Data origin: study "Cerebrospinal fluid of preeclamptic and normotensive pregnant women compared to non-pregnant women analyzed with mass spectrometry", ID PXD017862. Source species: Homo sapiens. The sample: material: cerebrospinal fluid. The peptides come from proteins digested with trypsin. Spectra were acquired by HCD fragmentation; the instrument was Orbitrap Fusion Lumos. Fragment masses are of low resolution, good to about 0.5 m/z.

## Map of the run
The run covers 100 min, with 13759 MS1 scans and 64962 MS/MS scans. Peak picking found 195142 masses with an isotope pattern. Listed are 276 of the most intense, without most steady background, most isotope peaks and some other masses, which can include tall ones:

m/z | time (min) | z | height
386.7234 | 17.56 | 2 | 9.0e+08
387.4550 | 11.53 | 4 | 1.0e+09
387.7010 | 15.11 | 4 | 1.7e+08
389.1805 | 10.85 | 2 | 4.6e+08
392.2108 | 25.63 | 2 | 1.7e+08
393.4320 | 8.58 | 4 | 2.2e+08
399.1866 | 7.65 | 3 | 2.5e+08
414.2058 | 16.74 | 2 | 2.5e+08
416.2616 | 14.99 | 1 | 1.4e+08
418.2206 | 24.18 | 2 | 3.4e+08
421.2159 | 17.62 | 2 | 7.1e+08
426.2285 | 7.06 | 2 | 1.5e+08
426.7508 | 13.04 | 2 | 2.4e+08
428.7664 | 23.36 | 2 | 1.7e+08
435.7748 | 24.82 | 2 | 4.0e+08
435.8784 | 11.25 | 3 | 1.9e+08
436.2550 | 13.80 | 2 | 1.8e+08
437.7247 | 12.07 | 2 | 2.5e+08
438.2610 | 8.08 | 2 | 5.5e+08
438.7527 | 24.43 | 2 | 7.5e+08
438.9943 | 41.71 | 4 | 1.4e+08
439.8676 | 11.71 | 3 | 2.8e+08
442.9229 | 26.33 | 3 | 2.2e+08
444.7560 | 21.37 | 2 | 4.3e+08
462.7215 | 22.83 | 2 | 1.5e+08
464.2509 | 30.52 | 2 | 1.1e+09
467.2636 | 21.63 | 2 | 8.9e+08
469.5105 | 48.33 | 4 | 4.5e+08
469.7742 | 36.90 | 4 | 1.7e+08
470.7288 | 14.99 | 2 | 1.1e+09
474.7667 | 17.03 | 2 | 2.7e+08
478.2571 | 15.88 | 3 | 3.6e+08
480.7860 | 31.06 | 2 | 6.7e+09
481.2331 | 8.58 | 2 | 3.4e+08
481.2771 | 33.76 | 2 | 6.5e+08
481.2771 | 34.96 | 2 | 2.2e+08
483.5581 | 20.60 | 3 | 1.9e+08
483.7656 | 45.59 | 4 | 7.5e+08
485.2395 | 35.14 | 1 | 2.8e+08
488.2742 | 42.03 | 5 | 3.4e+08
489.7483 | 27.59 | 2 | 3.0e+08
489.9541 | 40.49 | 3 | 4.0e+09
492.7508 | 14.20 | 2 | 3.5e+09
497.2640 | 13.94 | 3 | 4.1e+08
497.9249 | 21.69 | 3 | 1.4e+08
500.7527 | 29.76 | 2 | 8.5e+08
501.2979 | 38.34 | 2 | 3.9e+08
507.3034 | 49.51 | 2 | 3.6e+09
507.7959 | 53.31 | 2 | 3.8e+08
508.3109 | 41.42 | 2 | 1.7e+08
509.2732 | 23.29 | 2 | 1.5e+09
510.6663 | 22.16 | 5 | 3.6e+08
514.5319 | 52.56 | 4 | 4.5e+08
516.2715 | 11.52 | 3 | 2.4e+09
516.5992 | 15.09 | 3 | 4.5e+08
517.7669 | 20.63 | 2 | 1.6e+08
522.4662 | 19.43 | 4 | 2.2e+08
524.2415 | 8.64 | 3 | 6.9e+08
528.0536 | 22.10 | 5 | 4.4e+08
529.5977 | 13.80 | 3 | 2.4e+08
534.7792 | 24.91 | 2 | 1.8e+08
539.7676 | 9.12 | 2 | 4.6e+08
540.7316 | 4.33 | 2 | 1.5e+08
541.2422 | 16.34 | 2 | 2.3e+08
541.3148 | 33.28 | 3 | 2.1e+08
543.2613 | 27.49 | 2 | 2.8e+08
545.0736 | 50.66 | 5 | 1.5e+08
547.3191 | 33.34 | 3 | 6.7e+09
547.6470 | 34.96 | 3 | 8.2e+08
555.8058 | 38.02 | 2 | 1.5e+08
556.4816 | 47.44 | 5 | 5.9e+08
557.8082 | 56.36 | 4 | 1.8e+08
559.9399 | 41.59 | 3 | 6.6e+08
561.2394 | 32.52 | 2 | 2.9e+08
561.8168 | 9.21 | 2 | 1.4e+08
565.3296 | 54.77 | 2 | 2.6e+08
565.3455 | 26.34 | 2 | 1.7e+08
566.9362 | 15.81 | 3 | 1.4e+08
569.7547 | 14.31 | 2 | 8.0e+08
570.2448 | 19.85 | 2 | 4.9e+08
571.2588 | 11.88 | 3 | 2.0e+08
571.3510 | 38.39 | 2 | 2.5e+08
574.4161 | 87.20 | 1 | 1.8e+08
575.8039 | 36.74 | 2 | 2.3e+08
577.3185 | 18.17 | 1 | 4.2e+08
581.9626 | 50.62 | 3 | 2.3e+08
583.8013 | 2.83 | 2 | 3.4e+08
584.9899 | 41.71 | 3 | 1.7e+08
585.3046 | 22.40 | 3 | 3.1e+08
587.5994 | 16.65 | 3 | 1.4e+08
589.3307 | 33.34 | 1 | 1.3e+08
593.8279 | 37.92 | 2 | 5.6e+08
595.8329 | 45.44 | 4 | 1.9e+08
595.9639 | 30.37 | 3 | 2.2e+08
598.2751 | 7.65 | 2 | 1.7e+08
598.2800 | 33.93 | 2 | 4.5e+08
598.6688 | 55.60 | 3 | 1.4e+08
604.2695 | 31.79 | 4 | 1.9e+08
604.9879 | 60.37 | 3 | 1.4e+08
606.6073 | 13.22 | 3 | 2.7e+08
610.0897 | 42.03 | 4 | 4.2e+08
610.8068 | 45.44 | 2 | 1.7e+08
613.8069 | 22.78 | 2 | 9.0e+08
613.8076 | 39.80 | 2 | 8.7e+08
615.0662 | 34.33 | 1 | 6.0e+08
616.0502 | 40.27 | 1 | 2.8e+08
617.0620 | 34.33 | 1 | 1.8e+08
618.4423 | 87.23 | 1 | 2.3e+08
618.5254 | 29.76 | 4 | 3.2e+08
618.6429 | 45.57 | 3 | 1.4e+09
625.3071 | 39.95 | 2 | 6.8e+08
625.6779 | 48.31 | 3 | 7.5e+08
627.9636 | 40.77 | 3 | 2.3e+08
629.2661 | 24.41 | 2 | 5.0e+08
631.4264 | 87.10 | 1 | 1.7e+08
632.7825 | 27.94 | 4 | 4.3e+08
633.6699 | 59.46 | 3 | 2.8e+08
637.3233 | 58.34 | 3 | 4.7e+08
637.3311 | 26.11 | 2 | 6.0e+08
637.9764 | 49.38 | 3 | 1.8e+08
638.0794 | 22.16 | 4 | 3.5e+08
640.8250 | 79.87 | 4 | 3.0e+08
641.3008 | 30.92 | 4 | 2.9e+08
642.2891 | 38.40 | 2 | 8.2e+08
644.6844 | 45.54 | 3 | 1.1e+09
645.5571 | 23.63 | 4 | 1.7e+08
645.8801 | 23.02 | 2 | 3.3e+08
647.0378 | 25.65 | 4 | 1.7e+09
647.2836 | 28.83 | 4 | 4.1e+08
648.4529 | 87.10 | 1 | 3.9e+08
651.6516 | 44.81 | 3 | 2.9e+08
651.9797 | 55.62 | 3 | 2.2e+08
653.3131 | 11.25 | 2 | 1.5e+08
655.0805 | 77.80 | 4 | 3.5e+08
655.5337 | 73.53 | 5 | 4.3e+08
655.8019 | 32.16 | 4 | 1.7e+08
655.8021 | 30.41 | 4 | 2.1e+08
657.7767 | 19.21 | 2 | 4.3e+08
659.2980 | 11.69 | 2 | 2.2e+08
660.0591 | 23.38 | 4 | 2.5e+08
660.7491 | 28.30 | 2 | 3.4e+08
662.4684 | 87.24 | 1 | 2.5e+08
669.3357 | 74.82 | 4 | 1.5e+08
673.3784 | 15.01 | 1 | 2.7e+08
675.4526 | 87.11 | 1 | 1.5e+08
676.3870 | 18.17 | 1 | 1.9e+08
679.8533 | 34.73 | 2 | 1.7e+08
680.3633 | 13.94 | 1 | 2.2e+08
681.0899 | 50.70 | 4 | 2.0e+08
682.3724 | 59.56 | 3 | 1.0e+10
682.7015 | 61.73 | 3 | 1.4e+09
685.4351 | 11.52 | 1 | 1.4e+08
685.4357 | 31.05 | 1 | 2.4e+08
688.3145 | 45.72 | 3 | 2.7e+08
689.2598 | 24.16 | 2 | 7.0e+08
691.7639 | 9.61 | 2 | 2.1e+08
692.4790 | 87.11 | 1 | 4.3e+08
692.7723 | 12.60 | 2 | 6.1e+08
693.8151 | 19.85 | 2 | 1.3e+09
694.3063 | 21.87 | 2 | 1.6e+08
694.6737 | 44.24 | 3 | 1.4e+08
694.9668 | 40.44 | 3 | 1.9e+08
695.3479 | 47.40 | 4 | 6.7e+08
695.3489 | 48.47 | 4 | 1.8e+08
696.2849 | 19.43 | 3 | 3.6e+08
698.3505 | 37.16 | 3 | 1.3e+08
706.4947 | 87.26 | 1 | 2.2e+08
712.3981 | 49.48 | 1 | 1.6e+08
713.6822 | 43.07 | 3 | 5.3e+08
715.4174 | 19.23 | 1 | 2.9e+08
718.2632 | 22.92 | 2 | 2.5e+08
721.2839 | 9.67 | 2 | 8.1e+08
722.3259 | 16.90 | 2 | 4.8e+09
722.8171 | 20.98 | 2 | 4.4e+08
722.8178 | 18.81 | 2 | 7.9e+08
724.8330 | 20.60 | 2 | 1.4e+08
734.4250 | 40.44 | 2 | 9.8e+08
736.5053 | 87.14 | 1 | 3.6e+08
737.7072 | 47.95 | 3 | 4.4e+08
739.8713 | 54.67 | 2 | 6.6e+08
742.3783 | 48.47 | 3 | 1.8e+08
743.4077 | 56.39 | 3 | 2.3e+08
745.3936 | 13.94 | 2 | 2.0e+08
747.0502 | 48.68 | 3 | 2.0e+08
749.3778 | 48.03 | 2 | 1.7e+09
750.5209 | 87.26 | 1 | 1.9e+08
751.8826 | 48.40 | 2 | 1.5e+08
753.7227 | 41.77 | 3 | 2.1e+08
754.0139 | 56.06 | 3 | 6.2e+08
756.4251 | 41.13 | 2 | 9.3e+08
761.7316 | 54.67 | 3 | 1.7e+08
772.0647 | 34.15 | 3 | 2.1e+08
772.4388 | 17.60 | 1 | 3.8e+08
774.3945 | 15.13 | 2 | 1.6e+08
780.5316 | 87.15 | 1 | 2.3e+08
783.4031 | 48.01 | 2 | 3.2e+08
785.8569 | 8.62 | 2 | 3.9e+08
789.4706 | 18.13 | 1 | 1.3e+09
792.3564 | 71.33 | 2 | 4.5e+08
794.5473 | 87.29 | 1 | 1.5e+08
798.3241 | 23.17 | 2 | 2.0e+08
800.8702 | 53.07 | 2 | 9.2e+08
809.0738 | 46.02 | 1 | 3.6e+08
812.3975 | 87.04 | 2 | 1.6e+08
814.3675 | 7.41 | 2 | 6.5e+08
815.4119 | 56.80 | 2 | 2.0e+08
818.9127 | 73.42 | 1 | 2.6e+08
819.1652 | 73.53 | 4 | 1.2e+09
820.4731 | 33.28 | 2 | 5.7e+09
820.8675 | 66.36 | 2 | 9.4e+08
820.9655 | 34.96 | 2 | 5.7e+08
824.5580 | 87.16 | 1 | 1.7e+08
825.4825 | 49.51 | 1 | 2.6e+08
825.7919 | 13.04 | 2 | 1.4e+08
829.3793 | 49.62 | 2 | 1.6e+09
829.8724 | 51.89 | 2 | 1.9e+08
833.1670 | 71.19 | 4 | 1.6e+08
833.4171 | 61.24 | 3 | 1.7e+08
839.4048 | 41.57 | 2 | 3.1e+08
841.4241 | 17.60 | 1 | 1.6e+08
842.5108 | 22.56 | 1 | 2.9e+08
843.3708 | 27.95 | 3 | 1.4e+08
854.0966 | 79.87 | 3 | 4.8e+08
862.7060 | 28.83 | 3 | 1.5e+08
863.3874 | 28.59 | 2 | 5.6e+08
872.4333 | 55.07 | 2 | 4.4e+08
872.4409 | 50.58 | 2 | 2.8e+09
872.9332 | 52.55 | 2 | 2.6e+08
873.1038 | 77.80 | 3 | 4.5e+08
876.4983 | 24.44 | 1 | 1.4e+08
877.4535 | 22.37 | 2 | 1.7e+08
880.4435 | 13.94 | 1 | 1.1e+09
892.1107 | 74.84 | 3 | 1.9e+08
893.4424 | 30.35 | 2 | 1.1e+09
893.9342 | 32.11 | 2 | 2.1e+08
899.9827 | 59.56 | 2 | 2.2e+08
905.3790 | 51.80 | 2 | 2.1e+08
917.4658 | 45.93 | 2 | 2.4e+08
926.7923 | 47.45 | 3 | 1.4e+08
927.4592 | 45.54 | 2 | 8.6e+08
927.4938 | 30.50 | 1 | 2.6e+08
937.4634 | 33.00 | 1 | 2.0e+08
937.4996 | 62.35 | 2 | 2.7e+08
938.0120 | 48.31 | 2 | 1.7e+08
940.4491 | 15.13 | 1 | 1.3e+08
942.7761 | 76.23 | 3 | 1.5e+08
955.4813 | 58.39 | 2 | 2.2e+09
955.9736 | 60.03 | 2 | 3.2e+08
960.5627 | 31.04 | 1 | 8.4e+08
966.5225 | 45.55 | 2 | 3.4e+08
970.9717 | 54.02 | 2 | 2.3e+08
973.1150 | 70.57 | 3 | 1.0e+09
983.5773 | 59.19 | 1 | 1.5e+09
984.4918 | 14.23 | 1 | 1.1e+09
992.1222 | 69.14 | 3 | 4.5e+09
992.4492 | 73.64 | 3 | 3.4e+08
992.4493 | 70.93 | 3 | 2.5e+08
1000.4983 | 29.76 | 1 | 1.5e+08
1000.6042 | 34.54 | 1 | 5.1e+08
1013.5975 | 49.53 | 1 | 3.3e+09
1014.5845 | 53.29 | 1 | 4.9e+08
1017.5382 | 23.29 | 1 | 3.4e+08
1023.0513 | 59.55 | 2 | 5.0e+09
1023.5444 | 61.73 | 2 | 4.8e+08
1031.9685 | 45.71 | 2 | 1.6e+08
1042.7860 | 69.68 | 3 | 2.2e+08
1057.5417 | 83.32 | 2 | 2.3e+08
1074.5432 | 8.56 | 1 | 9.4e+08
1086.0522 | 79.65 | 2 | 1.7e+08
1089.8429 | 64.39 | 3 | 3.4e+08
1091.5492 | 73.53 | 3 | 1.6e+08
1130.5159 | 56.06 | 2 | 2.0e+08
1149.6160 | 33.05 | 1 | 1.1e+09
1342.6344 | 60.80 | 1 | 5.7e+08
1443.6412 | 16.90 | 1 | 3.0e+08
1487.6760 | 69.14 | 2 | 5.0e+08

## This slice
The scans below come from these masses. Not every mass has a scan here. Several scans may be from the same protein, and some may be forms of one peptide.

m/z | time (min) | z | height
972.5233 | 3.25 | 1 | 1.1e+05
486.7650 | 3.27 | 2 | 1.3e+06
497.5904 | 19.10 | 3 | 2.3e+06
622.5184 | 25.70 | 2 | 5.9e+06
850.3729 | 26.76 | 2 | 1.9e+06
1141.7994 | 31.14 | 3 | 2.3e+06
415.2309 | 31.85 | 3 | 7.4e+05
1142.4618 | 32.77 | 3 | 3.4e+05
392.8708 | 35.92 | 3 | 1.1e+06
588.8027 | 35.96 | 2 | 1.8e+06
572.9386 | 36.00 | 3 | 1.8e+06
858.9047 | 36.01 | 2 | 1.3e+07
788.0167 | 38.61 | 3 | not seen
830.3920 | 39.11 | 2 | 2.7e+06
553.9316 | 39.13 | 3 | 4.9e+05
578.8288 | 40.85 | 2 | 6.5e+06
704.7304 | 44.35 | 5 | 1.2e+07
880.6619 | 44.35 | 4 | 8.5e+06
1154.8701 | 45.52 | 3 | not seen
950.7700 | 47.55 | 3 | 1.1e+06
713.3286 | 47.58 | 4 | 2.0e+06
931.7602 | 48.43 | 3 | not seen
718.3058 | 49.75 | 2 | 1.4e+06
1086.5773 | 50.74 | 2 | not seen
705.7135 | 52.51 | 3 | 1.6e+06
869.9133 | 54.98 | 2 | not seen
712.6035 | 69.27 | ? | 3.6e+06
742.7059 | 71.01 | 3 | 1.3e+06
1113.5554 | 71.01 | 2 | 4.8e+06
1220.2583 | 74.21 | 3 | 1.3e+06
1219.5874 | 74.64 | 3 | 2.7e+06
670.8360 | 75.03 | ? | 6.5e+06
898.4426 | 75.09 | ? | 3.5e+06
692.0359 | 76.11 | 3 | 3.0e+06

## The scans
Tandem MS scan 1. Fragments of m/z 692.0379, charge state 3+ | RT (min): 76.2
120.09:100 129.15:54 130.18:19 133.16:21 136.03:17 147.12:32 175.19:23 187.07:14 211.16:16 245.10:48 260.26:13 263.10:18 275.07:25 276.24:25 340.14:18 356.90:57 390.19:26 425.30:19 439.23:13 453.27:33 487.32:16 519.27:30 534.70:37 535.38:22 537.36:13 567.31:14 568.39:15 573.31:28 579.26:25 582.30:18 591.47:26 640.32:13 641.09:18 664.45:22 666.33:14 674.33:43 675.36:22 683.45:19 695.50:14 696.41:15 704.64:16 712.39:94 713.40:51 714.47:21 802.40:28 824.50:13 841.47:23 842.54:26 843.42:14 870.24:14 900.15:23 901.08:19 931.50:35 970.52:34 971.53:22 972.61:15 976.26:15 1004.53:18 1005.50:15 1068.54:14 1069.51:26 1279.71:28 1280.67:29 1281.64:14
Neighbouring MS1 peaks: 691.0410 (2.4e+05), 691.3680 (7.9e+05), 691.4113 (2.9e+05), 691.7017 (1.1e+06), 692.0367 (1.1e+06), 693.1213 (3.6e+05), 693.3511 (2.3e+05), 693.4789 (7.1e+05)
Ranking: no peptide assigned

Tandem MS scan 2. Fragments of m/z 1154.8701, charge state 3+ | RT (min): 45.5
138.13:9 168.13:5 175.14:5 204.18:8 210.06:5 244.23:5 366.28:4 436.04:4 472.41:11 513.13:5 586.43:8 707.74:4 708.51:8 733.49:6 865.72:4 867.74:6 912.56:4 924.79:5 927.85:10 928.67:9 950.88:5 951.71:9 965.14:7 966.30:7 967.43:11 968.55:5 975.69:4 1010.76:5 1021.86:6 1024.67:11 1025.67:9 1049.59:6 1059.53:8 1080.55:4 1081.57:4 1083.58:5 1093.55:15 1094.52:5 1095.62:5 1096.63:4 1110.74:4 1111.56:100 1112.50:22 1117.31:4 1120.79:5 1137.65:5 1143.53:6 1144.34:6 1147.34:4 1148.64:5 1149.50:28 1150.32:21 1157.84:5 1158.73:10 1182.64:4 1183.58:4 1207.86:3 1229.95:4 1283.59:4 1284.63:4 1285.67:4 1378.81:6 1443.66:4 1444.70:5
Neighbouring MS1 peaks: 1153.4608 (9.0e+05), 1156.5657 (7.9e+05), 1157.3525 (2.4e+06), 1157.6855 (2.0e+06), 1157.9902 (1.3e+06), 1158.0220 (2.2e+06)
Ranking:
- GLTEGLHGFHVHEFGDNTAGCTSAGPHFNPLSR (99%)
Source protein: Superoxide dismutase [Cu-Zn] (SOD1, P00441)
Fragment assignments: 175.14: y1, 472.41: y4, 586.43: y5, 708.51: b7, 733.49: y6, 865.72: y17(2+), 867.74: b16(2+), 912.56: b9, 951.71: y19(2+), 967.43: y8, 968.55: y8+i, 1010.76: b19(2+), 1024.67: y9, 1049.59: b10, 1080.55: y21-H2O(2+), 1148.64: b11, 1182.64: y11, 1207.86: y23(2+), 1283.59: y12, 1285.67: b12, 1443.66: y14

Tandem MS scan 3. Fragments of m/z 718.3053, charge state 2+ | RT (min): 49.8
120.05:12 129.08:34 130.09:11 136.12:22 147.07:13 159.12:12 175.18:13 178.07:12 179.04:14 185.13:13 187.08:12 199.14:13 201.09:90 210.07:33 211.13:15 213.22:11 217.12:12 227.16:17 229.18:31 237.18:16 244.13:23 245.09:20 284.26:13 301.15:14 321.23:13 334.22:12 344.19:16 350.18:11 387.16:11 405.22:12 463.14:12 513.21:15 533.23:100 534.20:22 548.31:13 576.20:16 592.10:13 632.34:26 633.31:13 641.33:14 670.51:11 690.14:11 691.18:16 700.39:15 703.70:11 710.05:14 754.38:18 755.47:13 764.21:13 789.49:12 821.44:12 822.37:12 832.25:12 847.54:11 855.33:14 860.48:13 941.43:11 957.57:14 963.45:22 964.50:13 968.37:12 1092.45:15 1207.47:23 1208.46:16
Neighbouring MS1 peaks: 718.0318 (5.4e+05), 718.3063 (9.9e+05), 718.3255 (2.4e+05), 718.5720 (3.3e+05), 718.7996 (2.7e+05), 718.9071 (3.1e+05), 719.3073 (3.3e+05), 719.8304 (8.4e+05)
Ranking:
- DIDECDIVPDACK (99%)
Source protein: EGF-containing fibulin-like extracellular matrix protein 1 (EFEMP1, Q12805)
Fragment assignments: 129.08: y1-H2O, 147.07: y1, 201.09: a2, 229.18: b2, 321.23: y3, 344.19: b3, 533.23: y5, 534.20: y5+i, 548.31: a5, 576.20: b5, 632.34: y6, 633.31: y6+i, 691.18: b6, 860.48: y8, 963.45: y9, 964.50: y9+i, 1092.45: y10, 1207.47: y11, 1208.46: y11+i

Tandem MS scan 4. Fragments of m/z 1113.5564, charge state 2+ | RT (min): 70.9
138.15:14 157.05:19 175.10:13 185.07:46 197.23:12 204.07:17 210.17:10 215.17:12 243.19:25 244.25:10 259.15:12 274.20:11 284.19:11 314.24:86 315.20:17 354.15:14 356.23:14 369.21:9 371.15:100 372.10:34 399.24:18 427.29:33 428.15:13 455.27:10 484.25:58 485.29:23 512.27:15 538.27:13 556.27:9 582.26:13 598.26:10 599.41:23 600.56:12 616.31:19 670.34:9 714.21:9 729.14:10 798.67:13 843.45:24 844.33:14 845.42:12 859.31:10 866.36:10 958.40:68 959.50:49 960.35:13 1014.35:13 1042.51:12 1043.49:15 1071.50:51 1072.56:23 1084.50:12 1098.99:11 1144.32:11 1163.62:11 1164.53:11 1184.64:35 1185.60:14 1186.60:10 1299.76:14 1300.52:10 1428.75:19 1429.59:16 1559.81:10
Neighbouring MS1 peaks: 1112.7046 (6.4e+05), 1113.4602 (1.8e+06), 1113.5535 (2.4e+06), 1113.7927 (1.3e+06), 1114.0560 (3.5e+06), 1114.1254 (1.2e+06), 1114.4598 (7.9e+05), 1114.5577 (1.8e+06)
Ranking:
- ALEILQ[Deamidated]EEDLIDEDDIPVR (85%)
Source protein: Complement C4-B (C4B, P0C0L5) (or a close relative)
Fragment assignments: 157.05: y1-H2O or a2, 175.10: y1, 185.07: b2, 274.20: y2, 314.24: b3, 354.15: y3-NH3, 371.15: y3, 372.10: y3+i, 399.24: a4, 427.29: b4, 428.15: b4+i, 484.25: y4, 485.29: y4+i, 512.27: a5, 582.26: y5-NH3, 599.41: y5, 600.56: y5+i, 843.45: y7, 844.33: y7+i, 958.40: y8, 959.50: y8+i, 1042.51: b9, 1071.50: y9, 1072.56: y9+i, 1184.64: y10, 1185.60: y10+i, 1299.76: y11, 1428.75: y12, 1429.59: y12+i

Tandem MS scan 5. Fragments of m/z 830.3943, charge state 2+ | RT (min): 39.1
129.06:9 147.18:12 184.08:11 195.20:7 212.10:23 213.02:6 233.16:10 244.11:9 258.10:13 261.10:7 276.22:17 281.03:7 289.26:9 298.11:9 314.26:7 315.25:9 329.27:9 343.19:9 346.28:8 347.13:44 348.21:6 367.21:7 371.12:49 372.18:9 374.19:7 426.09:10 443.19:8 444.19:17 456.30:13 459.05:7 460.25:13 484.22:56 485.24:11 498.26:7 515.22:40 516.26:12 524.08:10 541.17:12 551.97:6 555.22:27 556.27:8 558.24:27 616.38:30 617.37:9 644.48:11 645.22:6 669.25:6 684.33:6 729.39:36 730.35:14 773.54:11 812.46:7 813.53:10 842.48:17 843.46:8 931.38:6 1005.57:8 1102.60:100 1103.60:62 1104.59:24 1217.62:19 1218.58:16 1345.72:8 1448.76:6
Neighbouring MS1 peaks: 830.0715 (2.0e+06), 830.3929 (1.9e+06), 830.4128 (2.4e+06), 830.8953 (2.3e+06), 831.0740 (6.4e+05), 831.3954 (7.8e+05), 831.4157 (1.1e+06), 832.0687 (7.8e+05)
Ranking:
- NPCQDPYILTPENR (99%)
Source protein: EGF-containing fibulin-like extracellular matrix protein 1 (EFEMP1, Q12805)
Fragment assignments: 184.08: a2, 195.20: b2-NH3, 212.10: b2, 289.26: y2, 298.11: b3-NH3, 315.25: b3, 426.09: b4-NH3, 443.19: b4, 498.26: y4-NH3, 515.22: y4, 516.26: y4+i, 541.17: b5-NH3, 551.97: y9(2+), 558.24: b5, 616.38: y5, 617.37: y5+i, 729.39: y6, 730.35: y6+i, 773.54: y13(2+), 842.48: y7, 843.46: y7+i, 931.38: b8, 1005.57: y8, 1102.60: y9, 1103.60: y9+i, 1217.62: y10, 1218.58: y10+i, 1345.72: y11, 1448.76: y12

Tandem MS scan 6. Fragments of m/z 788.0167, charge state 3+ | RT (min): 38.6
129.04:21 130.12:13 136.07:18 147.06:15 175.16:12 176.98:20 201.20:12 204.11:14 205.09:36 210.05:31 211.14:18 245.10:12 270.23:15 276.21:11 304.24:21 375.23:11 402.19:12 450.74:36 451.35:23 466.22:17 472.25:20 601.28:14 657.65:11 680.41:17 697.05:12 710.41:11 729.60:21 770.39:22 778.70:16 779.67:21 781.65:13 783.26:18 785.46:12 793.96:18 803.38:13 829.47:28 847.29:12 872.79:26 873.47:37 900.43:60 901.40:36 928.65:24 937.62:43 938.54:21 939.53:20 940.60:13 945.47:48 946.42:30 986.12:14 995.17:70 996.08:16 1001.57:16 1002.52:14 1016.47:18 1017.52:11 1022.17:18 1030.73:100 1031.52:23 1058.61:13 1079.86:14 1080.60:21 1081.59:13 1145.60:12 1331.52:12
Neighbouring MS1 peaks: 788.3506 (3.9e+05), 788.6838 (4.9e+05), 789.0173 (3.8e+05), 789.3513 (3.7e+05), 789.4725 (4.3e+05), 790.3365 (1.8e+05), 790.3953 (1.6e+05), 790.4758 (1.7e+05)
Ranking:
- RGEQCVDIDECTIPPYCHQR (90%)
Source protein: EGF-containing fibulin-like extracellular matrix protein 1 (EFEMP1, Q12805)
Fragment assignments: 129.04: a1, 136.07: imm Y, 175.16: y1, 402.19: y6(2+), 450.74: y7(2+), 770.39: b7-H2O, 803.38: y6, 873.47: a8, 900.43: y7, 937.62: y16-H2O(2+), 1016.47: b9, 1017.52: b9+i, 1030.73: b18(2+), 1145.60: b10, 1331.52: b12-H2O

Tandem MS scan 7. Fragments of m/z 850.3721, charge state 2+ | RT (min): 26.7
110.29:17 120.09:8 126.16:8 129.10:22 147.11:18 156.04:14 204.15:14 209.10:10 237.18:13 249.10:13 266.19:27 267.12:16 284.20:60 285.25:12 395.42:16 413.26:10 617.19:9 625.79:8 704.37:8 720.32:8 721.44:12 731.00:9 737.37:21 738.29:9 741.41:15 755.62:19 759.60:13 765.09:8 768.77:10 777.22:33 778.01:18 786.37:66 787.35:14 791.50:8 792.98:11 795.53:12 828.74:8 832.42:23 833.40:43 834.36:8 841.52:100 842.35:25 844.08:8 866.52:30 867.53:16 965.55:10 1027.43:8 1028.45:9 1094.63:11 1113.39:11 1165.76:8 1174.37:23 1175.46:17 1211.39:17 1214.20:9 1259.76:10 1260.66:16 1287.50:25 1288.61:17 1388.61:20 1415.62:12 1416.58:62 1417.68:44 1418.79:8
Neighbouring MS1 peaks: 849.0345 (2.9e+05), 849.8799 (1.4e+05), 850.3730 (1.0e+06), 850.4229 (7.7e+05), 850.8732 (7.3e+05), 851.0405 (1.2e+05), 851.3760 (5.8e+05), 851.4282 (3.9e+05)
Ranking:
- EGPHC[Carbamidomethyl]RELQGNC[Carbamidomethyl]SR (35%)
Source protein: Prolow-density lipoprotein receptor-related protein 1 (LRP1, Q07954), if the peptide is right
Fragment assignments: 110.29: imm H, 266.19: b3-H2O, 284.20: b3, 704.37: y6-NH3, 720.32: b6-NH3, 721.44: y6, 737.37: b6, 738.29: b6+i, 841.52: parent-H2O(2+), 866.52: b7, 867.53: b7+i, 1260.66: b11-H2O, 1416.58: y11, 1417.68: y11+i

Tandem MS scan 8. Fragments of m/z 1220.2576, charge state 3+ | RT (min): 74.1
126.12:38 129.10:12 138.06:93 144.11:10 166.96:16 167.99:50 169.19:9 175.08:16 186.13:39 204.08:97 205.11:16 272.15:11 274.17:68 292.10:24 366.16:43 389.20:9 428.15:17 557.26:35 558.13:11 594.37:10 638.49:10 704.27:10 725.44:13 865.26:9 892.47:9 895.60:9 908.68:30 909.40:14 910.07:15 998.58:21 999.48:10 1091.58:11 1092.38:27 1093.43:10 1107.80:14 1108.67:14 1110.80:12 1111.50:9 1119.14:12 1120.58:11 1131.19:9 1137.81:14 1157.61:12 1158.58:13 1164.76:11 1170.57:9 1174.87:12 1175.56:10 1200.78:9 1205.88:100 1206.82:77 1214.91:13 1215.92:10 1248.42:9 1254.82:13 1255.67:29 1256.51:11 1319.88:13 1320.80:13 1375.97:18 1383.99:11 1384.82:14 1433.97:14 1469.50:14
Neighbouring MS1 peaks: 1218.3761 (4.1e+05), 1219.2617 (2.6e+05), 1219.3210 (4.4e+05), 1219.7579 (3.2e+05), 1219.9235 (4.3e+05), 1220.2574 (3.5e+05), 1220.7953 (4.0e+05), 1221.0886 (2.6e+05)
Ranking:
- EC[Carbamidomethyl]VGFEAVQEVPVGLVQPASATLYDYYN[Deamidated]PERR at M+1 (60%)
- EC[Carbamidomethyl]VGFEAVQEVPVGLVQ[Deamidated]PASATLYDYYN[Deamidated]PERR (15%)
A deamidated peptide is hard to tell from a heavier isotope of the unmodified one.
Source protein: Complement C4-B (C4B, P0C0L5) (or a close relative), if the peptide is right
Fragment assignments under the best match: 175.08: y1, 389.20: b3, 428.15: b4-H2O, 557.26: y4, 558.13: y4+i, 704.27: b6-H2O, 892.47: b8, 998.58: y7, 999.48: y7+i, 1107.80: y19(2+), 1205.88: y21(2+), 1248.42: b11, 1319.88: y23(2+), 1383.99: y24(2+)

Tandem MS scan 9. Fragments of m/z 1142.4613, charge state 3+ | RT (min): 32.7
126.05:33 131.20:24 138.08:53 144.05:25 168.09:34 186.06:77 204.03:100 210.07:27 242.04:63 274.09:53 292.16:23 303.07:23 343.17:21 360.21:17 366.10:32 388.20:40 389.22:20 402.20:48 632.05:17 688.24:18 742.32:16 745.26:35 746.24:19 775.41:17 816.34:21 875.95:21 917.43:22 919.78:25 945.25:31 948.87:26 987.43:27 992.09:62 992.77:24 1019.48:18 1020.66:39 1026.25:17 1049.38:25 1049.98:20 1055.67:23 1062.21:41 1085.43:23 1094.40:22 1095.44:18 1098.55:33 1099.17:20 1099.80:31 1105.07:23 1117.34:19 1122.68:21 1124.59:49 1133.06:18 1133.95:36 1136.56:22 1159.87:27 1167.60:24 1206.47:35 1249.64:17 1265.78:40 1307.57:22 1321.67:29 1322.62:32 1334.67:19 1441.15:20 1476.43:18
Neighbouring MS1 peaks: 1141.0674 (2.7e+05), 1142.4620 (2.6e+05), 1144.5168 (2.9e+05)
Ranking:
- IQC[Carbamidomethyl]AAGYEQSEHNVC[Carbamidomethyl]QDIDEC[Carbamidomethyl]TAGTHN[Deamidated]C[Carbamidomethyl]R at M+1 (90%)
Source protein: EGF-containing fibulin-like extracellular matrix protein 1 (EFEMP1, Q12805)
Fragment assignments: 168.09: y2(2+), 242.04: b2, 402.20: b3, 688.24: y5, 745.26: y6, 746.24: y6+i, 775.41: y13(2+), 816.34: y7, 917.43: y8, 919.78: y15(2+), 992.77: b26(3+), 1026.25: y17(2+), 1085.43: y18-H2O(2+), 1094.40: y18(2+), 1206.47: y10, 1321.67: y11, 1441.15: y24(2+), 1476.43: y25(2+)

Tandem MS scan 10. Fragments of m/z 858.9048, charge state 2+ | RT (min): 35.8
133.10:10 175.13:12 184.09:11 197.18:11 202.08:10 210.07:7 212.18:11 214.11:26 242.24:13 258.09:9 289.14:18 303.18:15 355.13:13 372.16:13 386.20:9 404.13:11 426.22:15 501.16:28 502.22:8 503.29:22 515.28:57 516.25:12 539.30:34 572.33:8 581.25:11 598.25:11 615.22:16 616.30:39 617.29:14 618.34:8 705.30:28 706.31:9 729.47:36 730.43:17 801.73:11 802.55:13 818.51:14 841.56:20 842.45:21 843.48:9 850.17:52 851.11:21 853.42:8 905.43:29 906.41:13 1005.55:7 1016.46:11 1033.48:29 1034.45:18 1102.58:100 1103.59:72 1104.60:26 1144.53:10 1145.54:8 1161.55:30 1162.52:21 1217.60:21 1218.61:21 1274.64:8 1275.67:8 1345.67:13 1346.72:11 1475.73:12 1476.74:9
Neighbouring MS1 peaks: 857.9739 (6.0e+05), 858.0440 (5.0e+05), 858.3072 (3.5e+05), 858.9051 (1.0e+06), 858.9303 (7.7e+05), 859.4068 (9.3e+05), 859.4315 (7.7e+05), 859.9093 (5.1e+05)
Relative to scan 5, this peptide measures about 57.02 Da heavier. Recurring here: scan 5's y4, y5, y6, y7, y8, y9, y10 and y11. Shifted by that mass: that scan's b3 to 372.16, b5 to 615.22.
Ranking:
- NPC[Carbamidomethyl]QDPYILTPENR (99%)
Source protein: EGF-containing fibulin-like extracellular matrix protein 1 (EFEMP1, Q12805)
Fragment assignments: 175.13: y1, 184.09: a2, 212.18: b2, 289.14: y2, 355.13: b3-NH3, 372.16: b3, 503.29: y8(2+), 515.28: y4, 516.25: y4+i, 598.25: b5-NH3 or y5-H2O, 615.22: b5, 616.30: y5, 617.29: y5+i, 729.47: y6, 730.43: y6+i, 842.45: y7, 843.48: y7+i, 850.17: parent-H2O(2+), 1005.55: y8, 1102.58: y9, 1103.59: y9+i, 1217.60: y10, 1345.67: y11, 1346.72: y11+i

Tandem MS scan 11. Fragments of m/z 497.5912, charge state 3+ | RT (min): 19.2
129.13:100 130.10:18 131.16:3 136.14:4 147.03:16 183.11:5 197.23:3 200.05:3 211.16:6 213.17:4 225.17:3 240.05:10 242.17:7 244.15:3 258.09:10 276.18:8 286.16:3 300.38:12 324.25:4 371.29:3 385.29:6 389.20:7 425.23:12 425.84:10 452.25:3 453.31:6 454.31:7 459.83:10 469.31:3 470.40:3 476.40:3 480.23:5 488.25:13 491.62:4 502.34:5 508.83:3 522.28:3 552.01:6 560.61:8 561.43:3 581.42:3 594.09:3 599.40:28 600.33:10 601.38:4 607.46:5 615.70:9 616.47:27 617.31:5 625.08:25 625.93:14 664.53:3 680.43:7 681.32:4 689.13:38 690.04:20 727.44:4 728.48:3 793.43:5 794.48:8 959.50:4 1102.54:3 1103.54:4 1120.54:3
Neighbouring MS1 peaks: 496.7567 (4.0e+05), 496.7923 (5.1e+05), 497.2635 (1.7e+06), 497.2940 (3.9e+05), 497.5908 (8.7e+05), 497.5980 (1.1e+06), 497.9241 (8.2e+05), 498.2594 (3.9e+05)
Ranking:
- QEIMTLKEEQNK (70%)
Source protein: Centromere protein F (CENPF, P49454), if the peptide is right
Fragment assignments: 129.13: y1-H2O, 147.03: y1, 240.05: b2-H2O, 244.15: y2-NH3, 258.09: b2, 389.20: y3, 502.34: b4, 615.70: b10(2+), 1102.54: b9, 1120.54: y9

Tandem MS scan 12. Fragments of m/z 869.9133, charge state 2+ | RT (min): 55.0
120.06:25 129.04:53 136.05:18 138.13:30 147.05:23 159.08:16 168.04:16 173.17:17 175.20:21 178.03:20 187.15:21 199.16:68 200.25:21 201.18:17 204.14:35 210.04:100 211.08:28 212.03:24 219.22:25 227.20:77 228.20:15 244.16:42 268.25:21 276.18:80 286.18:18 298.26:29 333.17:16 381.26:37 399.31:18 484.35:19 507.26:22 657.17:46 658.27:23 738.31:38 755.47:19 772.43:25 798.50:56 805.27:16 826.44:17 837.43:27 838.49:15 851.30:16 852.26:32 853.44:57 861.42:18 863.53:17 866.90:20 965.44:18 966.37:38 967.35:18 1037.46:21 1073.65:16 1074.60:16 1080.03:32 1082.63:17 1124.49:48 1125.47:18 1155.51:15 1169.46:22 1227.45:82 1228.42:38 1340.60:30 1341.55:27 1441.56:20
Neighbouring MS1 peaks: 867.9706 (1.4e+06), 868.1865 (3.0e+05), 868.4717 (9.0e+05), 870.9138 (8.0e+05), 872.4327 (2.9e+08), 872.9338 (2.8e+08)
Ranking:
- LLATLCSAEVCQCAEGK (99%)
Source protein: Complement C4-B (C4B, P0C0L5) (or a close relative)
Fragment assignments: 129.04: y1-H2O, 147.05: y1, 187.15: y2-NH3, 199.16: a2, 204.14: y2, 227.20: b2, 298.26: b3, 333.17: y3, 381.26: b4-H2O, 399.31: b4, 484.35: a5, 507.26: y5, 738.31: y7, 755.47: b8-H2O, 837.43: y8, 838.49: y8+i, 966.37: y9, 967.35: y9+i, 1037.46: y10, 1124.49: y11, 1125.47: y11+i, 1227.45: y12, 1228.42: y12+i, 1340.60: y13, 1341.55: y13+i, 1441.56: y14

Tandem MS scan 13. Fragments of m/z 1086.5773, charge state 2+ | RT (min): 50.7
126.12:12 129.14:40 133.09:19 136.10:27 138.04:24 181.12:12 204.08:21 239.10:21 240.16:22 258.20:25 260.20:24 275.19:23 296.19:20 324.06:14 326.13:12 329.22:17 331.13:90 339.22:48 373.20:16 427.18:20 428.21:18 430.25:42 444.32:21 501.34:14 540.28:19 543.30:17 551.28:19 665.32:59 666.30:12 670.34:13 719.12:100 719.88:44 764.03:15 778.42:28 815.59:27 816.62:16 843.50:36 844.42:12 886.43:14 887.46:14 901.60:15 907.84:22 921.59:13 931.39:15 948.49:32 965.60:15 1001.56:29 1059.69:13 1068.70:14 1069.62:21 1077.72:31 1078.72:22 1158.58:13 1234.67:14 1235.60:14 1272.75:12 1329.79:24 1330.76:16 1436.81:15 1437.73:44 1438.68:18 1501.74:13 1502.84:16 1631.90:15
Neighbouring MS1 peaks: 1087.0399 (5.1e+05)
Ranking:
- AVC[Carbamidomethyl]VLKGDGPVQGIINFEQK (99%)
Source protein: Superoxide dismutase [Cu-Zn] (SOD1, P00441)
Fragment assignments: 129.14: y1-H2O, 258.20: y2-NH3, 275.19: y2, 331.13: b3, 430.25: b4, 543.30: b5, 551.28: y4, 665.32: y5, 666.30: y5+i, 778.42: y6, 815.59: y15(2+) or a8, 843.50: b8, 844.42: b8+i, 921.59: y17(2+), 948.49: y8, 1001.56: y18(2+), 1077.72: parent-H2O(2+), 1158.58: y10-NH3, 1272.75: y11, 1329.79: y12, 1330.76: y12+i, 1501.74: y14

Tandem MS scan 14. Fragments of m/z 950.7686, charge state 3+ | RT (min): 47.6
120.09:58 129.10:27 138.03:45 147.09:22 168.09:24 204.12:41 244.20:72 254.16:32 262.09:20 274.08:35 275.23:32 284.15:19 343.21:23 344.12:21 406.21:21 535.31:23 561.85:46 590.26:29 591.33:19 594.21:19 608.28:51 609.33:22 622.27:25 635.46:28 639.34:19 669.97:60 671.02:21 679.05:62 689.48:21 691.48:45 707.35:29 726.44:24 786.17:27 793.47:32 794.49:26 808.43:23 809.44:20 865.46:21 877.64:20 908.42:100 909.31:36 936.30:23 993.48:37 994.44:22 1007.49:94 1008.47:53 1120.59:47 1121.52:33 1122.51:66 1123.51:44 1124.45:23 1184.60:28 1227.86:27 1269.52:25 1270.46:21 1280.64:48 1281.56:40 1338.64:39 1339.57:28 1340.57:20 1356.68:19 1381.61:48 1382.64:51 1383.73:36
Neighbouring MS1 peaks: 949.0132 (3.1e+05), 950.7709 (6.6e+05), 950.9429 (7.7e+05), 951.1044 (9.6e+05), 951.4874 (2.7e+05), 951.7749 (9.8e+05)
Ranking:
- ADVQAHGEGQEFSITC[Carbamidomethyl]LVDEEEMKK (99%)
Source protein: Inter-alpha-trypsin inhibitor heavy chain H1 (ITIH1, P19827)
Fragment assignments: 120.09: imm F, 129.10: y1-H2O, 147.09: y1, 275.23: y2, 406.21: y3, 535.31: y4, 561.85: b11(2+), 622.27: b6, 635.46: b12(2+), 669.97: b13-H2O(2+), 679.05: b13(2+), 691.48: y11(2+), 726.44: b14-H2O(2+), 786.17: b15(2+), 793.47: y6, 808.43: b8, 908.42: y7, 909.31: y7+i, 993.48: b10 or y16(2+), 1007.49: y8, 1008.47: y8+i, 1120.59: y9, 1121.52: y9+i, 1122.51: b11, 1123.51: b11+i, 1269.52: b12, 1270.46: b12+i, 1280.64: y10, 1281.56: y10+i, 1356.68: b13, 1381.61: y11, 1382.64: y11+i

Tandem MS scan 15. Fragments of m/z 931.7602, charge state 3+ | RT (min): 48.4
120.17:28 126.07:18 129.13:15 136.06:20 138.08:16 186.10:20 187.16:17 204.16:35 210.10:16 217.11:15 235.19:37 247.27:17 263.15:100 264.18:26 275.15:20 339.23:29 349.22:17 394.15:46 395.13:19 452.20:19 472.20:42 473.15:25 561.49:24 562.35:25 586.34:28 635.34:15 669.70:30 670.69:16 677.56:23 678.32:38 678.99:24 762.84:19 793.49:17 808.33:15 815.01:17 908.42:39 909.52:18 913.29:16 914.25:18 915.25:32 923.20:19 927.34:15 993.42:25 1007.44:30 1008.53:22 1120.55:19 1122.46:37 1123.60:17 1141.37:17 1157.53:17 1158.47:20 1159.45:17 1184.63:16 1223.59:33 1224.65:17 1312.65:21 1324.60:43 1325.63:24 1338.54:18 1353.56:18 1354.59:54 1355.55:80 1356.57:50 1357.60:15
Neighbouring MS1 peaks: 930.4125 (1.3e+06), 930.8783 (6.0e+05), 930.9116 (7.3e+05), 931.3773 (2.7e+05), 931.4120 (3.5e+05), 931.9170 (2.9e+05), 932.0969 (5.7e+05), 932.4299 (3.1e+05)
Against scan 14, the neutral mass is about 57.03 Da lighter. Recurring here: that scan's b11, b12(2+), b13(2+), y2, y6, y7, y8 and y9. Shifted by that mass: scan 14's y10 to 1223.59, y11 to 1324.60.
Ranking:
- ADVQAHGEGQEFSITCLVDEEEMKK (99%)
Source protein: Inter-alpha-trypsin inhibitor heavy chain H1 (ITIH1, P19827)
Fragment assignments: 120.17: imm F, 129.13: y1-H2O, 138.08: y2(2+), 275.15: y2, 635.34: b12(2+), 678.99: b13(2+), 762.84: y13(2+), 793.49: y6, 808.33: b8, 908.42: y7, 909.52: y7+i, 993.42: b10 or y17(2+), 1007.44: y8, 1008.53: y8+i, 1120.55: y9, 1122.46: b11, 1123.60: b11+i, 1223.59: y10, 1224.65: y10+i, 1324.60: y11, 1325.63: y11+i, 1338.54: b13-H2O

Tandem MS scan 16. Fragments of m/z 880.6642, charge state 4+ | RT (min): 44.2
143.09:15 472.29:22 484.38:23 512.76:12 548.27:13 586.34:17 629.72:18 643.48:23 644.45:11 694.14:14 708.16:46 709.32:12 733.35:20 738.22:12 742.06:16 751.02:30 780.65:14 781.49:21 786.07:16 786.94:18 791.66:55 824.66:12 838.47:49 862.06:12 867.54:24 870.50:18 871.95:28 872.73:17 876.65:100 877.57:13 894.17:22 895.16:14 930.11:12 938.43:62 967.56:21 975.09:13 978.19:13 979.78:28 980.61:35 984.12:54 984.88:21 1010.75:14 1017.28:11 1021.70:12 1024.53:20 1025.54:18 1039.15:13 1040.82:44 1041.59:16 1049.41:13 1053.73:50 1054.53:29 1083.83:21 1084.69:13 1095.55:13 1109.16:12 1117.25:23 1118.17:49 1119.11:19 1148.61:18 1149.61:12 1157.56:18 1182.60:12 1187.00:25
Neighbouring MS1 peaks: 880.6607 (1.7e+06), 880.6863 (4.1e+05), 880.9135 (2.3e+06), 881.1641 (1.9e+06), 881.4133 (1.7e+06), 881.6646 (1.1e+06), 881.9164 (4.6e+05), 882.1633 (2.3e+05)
Relative to scan 2, the neutral mass is about 57.04 Da heavier. Shared peaks include scan 2's b16(2+), b19(2+), y4, y5, y6, y8, y9 and y11. Moved by the same mass, divided by the ion's charge: scan 2's y17(2+) to 894.17.
Ranking:
- GLTEGLHGFHVHEFGDNTAGC[Carbamidomethyl]TSAGPHFNPLSR (99%)
Source protein: Superoxide dismutase [Cu-Zn] (SOD1, P00441)
Fragment assignments: 143.09: a2, 472.29: y4, 484.38: y8(2+), 512.76: y9(2+), 548.27: y10(2+), 586.34: y5, 643.48: b12(2+), 708.16: b13(2+) or b7, 733.35: y6, 751.02: y14(2+), 781.49: b14(2+), 791.66: y22(3+), 824.66: y23(3+), 867.54: b16(2+), 870.50: y7, 894.17: y17(2+), 938.43: y26(3+), 967.56: y8, 975.09: b18(2+), 984.12: y27(3+), 1010.75: b19(2+), 1024.53: y9, 1039.15: b20(2+), 1040.82: y29(3+), 1049.41: b10 or b30(3+), 1053.73: y20(2+), 1083.83: y30(3+), 1095.55: y10, 1118.17: y21(2+), 1148.61: b11, 1149.61: b11+i, 1182.60: y11, 1187.00: y22(2+)

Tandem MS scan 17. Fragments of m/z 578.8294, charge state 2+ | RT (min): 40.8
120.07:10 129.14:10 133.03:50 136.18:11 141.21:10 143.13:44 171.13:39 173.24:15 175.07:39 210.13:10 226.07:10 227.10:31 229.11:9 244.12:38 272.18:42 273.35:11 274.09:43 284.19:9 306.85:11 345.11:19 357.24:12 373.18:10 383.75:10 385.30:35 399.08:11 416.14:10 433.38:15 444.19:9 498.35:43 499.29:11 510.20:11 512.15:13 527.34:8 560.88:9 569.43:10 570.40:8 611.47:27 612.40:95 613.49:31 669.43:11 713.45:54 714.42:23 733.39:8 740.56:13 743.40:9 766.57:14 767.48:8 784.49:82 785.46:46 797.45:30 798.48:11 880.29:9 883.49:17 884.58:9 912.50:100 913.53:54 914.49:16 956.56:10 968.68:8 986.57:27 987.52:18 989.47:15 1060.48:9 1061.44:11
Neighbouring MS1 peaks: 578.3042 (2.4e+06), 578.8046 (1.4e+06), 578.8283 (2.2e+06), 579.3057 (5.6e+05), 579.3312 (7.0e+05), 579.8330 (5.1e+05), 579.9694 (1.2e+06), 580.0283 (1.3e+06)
Ranking:
- GLCVATPVQLR (99%)
Source protein: Complement C4-B (C4B, P0C0L5) (or a close relative)
Fragment assignments: 143.13: a2, 171.13: b2, 175.07: y1, 274.09: b3, 306.85: y5(2+), 345.11: a4, 357.24: y6(2+), 373.18: b4, 416.14: y3, 444.19: b5, 498.35: y4-NH3, 499.29: y4-NH3+i, 527.34: b6-H2O, 612.40: y5, 613.49: y5+i, 713.45: y6, 714.42: y6+i, 784.49: y7, 785.46: y7+i, 883.49: y8, 884.58: y8+i, 986.57: y9, 987.52: y9+i

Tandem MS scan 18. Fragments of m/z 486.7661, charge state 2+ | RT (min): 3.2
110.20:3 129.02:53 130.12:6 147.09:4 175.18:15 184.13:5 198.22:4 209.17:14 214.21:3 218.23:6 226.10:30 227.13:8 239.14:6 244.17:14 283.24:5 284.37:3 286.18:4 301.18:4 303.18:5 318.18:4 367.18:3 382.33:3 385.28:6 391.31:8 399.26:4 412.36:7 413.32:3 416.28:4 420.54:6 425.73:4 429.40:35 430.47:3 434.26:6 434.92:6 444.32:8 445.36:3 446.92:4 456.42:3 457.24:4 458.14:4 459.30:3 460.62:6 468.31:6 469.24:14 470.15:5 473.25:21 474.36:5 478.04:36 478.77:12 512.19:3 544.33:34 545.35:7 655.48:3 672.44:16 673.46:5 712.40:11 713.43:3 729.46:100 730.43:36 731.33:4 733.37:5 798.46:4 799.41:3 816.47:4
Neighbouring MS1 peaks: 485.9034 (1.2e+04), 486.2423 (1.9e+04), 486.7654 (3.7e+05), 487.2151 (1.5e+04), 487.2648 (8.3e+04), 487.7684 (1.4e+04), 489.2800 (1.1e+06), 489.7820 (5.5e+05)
Ranking:
- DKGQAGLQR (99%)
Source protein: Complement C4-B (C4B, P0C0L5) (or a close relative)
Fragment assignments: 175.18: y1, 226.10: b2-H2O, 244.17: b2, 283.24: b3-H2O, 286.18: y2-NH3, 301.18: b3, 303.18: y2, 399.26: y3-NH3, 416.28: y3, 429.40: y8(2+) or b4, 473.25: y4, 474.36: y4+i, 478.04: parent-H2O(2+), 544.33: y5, 545.35: y5+i, 655.48: y6-NH3, 672.44: y6, 673.46: y6+i, 712.40: y7-NH3, 713.43: y7-NH3+i, 729.46: y7, 730.43: y7+i, 798.46: b8

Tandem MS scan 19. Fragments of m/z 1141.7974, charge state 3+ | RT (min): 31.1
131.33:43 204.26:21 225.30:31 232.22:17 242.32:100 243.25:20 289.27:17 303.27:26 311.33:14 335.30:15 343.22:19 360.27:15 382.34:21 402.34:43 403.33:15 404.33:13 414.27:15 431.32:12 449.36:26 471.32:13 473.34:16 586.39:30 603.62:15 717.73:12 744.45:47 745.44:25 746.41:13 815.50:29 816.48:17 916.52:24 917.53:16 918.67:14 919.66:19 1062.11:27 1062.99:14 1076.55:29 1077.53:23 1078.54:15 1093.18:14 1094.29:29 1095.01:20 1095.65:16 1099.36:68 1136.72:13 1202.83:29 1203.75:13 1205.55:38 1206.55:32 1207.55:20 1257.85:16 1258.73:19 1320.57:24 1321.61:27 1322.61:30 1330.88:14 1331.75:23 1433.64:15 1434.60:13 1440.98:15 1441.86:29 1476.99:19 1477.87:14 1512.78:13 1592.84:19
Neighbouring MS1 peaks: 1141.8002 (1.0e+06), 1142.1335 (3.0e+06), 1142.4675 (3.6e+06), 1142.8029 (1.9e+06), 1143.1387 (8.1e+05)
Ranking:
- IQC[Carbamidomethyl]AAGYEQSEHNVC[Carbamidomethyl]QDIDEC[Carbamidomethyl]TAGTHNC[Carbamidomethyl]R (99%)
Source protein: EGF-containing fibulin-like extracellular matrix protein 1 (EFEMP1, Q12805)
Fragment assignments: 225.30: b2-NH3 or y3(2+), 242.32: b2, 335.30: y2, 402.34: b3, 403.33: b3+i, 431.32: y3-H2O, 449.36: y3, 473.34: b4, 586.39: y4, 603.62: y10(2+), 744.45: y6, 745.44: y6+i, 815.50: y7, 816.48: y7+i, 916.52: y8, 917.53: y8+i, 1076.55: y9, 1077.53: y9+i, 1094.29: y18(2+), 1205.55: y10, 1206.55: y10+i, 1320.57: y11, 1321.61: y22-H2O(2+), 1330.88: y22(2+), 1331.75: b23-H2O(2+), 1433.64: y12, 1434.60: y12+i, 1440.98: y24(2+)

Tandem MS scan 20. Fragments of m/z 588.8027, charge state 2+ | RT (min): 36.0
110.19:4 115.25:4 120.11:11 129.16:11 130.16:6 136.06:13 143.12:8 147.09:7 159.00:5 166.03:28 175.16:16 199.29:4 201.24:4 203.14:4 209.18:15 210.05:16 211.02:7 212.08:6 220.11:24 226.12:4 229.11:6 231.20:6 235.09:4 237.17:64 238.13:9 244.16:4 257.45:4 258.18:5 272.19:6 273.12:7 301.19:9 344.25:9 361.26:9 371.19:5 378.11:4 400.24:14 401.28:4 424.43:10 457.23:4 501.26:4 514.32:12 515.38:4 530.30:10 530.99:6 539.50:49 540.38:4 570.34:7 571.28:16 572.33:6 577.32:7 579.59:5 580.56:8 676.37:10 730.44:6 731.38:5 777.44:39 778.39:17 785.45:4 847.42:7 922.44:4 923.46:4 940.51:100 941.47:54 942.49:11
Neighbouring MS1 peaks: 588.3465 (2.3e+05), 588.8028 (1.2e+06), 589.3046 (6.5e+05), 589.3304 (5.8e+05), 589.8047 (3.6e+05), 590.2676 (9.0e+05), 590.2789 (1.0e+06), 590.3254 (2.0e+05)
Ranking:
- VHYTVCIWR (99%)
Source protein: Complement C4-B (C4B, P0C0L5) (or a close relative)
Fragment assignments: 110.19: imm H, 136.06: imm Y, 175.16: y1, 209.18: a2, 220.11: b2-NH3, 237.17: b2, 344.25: y2-NH3, 361.26: y2, 400.24: b3, 401.28: b3+i, 457.23: y3-NH3, 501.26: b4, 530.30: y8-H2O(2+), 539.50: y8(2+), 577.32: y4, 676.37: y5, 777.44: y6, 778.39: y6+i, 922.44: y7-H2O, 940.51: y7, 941.47: y7+i

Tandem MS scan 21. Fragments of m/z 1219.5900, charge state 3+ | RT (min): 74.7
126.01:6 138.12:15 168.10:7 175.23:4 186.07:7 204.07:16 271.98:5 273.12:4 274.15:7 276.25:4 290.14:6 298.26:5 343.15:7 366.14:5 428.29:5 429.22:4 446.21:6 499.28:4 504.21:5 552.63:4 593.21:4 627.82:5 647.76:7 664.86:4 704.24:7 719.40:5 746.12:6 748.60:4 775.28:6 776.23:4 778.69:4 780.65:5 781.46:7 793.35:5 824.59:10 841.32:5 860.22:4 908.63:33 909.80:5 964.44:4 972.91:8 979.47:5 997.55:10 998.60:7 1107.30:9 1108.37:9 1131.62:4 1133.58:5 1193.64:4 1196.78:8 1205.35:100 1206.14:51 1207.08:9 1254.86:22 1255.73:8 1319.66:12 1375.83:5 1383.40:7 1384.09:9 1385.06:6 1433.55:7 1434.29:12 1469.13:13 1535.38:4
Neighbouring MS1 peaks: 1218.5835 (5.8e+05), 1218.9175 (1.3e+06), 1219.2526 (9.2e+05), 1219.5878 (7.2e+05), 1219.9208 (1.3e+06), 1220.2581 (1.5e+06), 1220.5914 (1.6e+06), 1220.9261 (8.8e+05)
Ranking:
- EC[Carbamidomethyl]VGFEAVQEVPVGLVQPASATLYDYYNPERR (99%)
Source protein: Complement C4-B (C4B, P0C0L5) (or a close relative)
Fragment assignments: 175.23: y1, 271.98: b2-H2O, 290.14: b2, 428.29: b4-H2O, 446.21: b4, 499.28: y7(2+), 593.21: b5, 704.24: b6-H2O, 775.28: b7-H2O, 793.35: b7, 824.59: y13(2+), 908.63: y15(2+), 997.55: y7, 998.60: y7+i, 1107.30: y19(2+), 1131.62: b10-H2O, 1205.35: y21(2+), 1254.86: y22(2+), 1319.66: y23(2+), 1383.40: y24(2+)

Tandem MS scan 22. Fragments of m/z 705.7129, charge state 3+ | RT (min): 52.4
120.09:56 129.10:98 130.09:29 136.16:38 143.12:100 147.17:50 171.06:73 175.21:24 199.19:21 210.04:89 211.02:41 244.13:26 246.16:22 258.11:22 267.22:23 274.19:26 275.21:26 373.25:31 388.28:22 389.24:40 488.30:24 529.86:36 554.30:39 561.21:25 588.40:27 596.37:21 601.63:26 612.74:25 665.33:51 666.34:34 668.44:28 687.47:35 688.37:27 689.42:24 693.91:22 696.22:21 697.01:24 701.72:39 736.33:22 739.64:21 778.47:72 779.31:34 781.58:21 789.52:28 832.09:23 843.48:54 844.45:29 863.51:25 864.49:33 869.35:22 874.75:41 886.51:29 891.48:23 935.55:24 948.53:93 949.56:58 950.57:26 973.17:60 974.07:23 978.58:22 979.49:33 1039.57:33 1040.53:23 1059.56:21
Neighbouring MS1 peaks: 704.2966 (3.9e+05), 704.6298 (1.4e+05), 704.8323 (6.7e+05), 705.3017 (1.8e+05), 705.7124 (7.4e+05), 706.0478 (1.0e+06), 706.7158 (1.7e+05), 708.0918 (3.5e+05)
Relative to scan 13, the neutral mass is about 57.02 Da lighter. The peaks in common include that scan's y2, y5, y6 and y8. Moved by the same mass, divided by the ion's charge: scan 13's b3 to 274.19, b4 to 373.25, y18(2+) to 973.17.
Ranking:
- AVCVLKGDGPVQGIINFEQK (99%)
Source protein: Superoxide dismutase [Cu-Zn] (SOD1, P00441)
Fragment assignments: 120.09: imm F, 129.10: y1-H2O, 143.12: a2, 147.17: y1, 171.06: b2, 246.16: a3, 274.19: b3, 275.21: y2, 373.25: b4, 588.40: y10(2+), 596.37: b6-H2O, 612.74: b13(2+), 665.33: y5, 778.47: y6, 779.31: y6+i, 843.48: b9, 844.45: b9+i, 891.48: y7, 948.53: y8, 949.56: y8+i, 973.17: y18(2+), 1039.57: b11, 1040.53: b11+i, 1059.56: y9-NH3

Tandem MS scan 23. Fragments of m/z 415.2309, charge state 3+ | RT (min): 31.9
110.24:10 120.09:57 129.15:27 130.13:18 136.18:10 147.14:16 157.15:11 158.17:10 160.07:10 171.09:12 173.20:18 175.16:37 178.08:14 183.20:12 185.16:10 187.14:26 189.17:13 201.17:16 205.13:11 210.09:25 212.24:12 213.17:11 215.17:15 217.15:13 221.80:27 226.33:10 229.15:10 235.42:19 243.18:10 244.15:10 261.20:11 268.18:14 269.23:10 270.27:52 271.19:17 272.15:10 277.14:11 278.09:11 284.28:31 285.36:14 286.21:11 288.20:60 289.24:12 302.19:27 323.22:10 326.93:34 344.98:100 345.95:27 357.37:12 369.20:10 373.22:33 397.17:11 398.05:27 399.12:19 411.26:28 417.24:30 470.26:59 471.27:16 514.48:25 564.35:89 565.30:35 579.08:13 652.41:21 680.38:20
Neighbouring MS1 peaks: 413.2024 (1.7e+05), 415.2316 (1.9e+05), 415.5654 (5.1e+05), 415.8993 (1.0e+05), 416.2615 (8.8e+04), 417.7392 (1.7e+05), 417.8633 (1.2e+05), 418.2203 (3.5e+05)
Ranking:
- SERPPIFEIR (99%)
Source protein: Prolow-density lipoprotein receptor-related protein 1 (LRP1, Q07954)
Fragment assignments: 120.09: imm F, 157.15: y1-H2O, 175.16: y1, 187.14: b3(2+), 217.15: b2, 270.27: y2-H2O, 284.28: b5(2+), 288.20: y2, 373.22: b3, 417.24: y3, 470.26: b4, 471.27: b4+i, 514.48: y8(2+), 564.35: y4, 565.30: y4+i, 579.08: y9(2+), 680.38: b6

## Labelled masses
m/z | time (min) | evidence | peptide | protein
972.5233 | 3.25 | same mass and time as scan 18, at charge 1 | DKGQAGLQR | C4B (or a close relative)
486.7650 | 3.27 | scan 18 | DKGQAGLQR | C4B (or a close relative)
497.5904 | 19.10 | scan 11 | QEIMTLKEEQNK (uncertain) | CENPF, if the peptide is right
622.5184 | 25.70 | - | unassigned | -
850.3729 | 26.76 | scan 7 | EGPHC[Carbamidomethyl]RELQGNC[Carbamidomethyl]SR (only a guess) | LRP1, if the peptide is right
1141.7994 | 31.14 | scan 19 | IQC[Carbamidomethyl]AAGYEQSEHNVC[Carbamidomethyl]QDIDEC[Carbamidomethyl]TAGTHNC[Carbamidomethyl]R | EFEMP1
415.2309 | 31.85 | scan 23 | SERPPIFEIR | LRP1
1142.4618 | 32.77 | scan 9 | IQC[Carbamidomethyl]AAGYEQSEHNVC[Carbamidomethyl]QDIDEC[Carbamidomethyl]TAGTHN[Deamidated]C[Carbamidomethyl]R at M+1 | EFEMP1
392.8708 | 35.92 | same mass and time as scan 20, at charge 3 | VHYTVCIWR | C4B (or a close relative)
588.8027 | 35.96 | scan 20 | VHYTVCIWR | C4B (or a close relative)
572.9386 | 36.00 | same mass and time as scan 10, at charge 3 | NPC[Carbamidomethyl]QDPYILTPENR | EFEMP1
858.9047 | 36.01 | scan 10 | NPC[Carbamidomethyl]QDPYILTPENR | EFEMP1
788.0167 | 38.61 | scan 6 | RGEQCVDIDECTIPPYCHQR | EFEMP1
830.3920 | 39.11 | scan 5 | NPCQDPYILTPENR | EFEMP1
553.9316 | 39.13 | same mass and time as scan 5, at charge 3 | NPCQDPYILTPENR | EFEMP1
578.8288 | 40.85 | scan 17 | GLCVATPVQLR | C4B (or a close relative)
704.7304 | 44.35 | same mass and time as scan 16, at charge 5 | GLTEGLHGFHVHEFGDNTAGC[Carbamidomethyl]TSAGPHFNPLSR | SOD1
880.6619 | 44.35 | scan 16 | GLTEGLHGFHVHEFGDNTAGC[Carbamidomethyl]TSAGPHFNPLSR | SOD1
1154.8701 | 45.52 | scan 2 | GLTEGLHGFHVHEFGDNTAGCTSAGPHFNPLSR | SOD1
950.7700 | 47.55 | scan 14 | ADVQAHGEGQEFSITC[Carbamidomethyl]LVDEEEMKK | ITIH1
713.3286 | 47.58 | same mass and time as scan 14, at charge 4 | ADVQAHGEGQEFSITC[Carbamidomethyl]LVDEEEMKK | ITIH1
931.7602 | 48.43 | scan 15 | ADVQAHGEGQEFSITCLVDEEEMKK | ITIH1
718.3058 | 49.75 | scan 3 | DIDECDIVPDACK | EFEMP1
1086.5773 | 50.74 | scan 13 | AVC[Carbamidomethyl]VLKGDGPVQGIINFEQK | SOD1
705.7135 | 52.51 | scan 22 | AVCVLKGDGPVQGIINFEQK | SOD1
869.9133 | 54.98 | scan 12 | LLATLCSAEVCQCAEGK | C4B (or a close relative)
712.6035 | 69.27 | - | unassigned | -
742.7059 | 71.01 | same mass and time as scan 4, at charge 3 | ALEILQ[Deamidated]EEDLIDEDDIPVR | C4B (or a close relative)
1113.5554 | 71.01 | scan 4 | ALEILQ[Deamidated]EEDLIDEDDIPVR | C4B (or a close relative)
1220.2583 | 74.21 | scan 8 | EC[Carbamidomethyl]VGFEAVQEVPVGLVQPASATLYDYYN[Deamidated]PERR at M+1 (uncertain) | C4B (or a close relative), if the peptide is right
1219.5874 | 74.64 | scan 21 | EC[Carbamidomethyl]VGFEAVQEVPVGLVQPASATLYDYYNPERR | C4B (or a close relative)
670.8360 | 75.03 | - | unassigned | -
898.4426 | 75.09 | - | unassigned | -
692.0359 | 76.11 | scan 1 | unassigned | -

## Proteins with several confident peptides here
- Scans 2, 13, 16 and 22: 2 peptides of Superoxide dismutase [Cu-Zn] (SOD1, P00441). These scans cover residues 5-24 and 38-70 of its 154 residues.
- Scans 3, 5, 6, 9, 10 and 19: 4 peptides of EGF-containing fibulin-like extracellular matrix protein 1 (EFEMP1, Q12805). These scans cover residues 44-56, 157-185, 208-227 and 363-376 of its 493 residues.
- Scans 4, 12, 17, 18, 20 and 21: 6 peptides of Complement C4-B (C4B, P0C0L5). These scans cover residues 748-775, 818-828, 1466-1474, 1534-1565 and 1578-1594 of its 1744 residues. Each could also come from a close relative. Scan 8 may belong here too.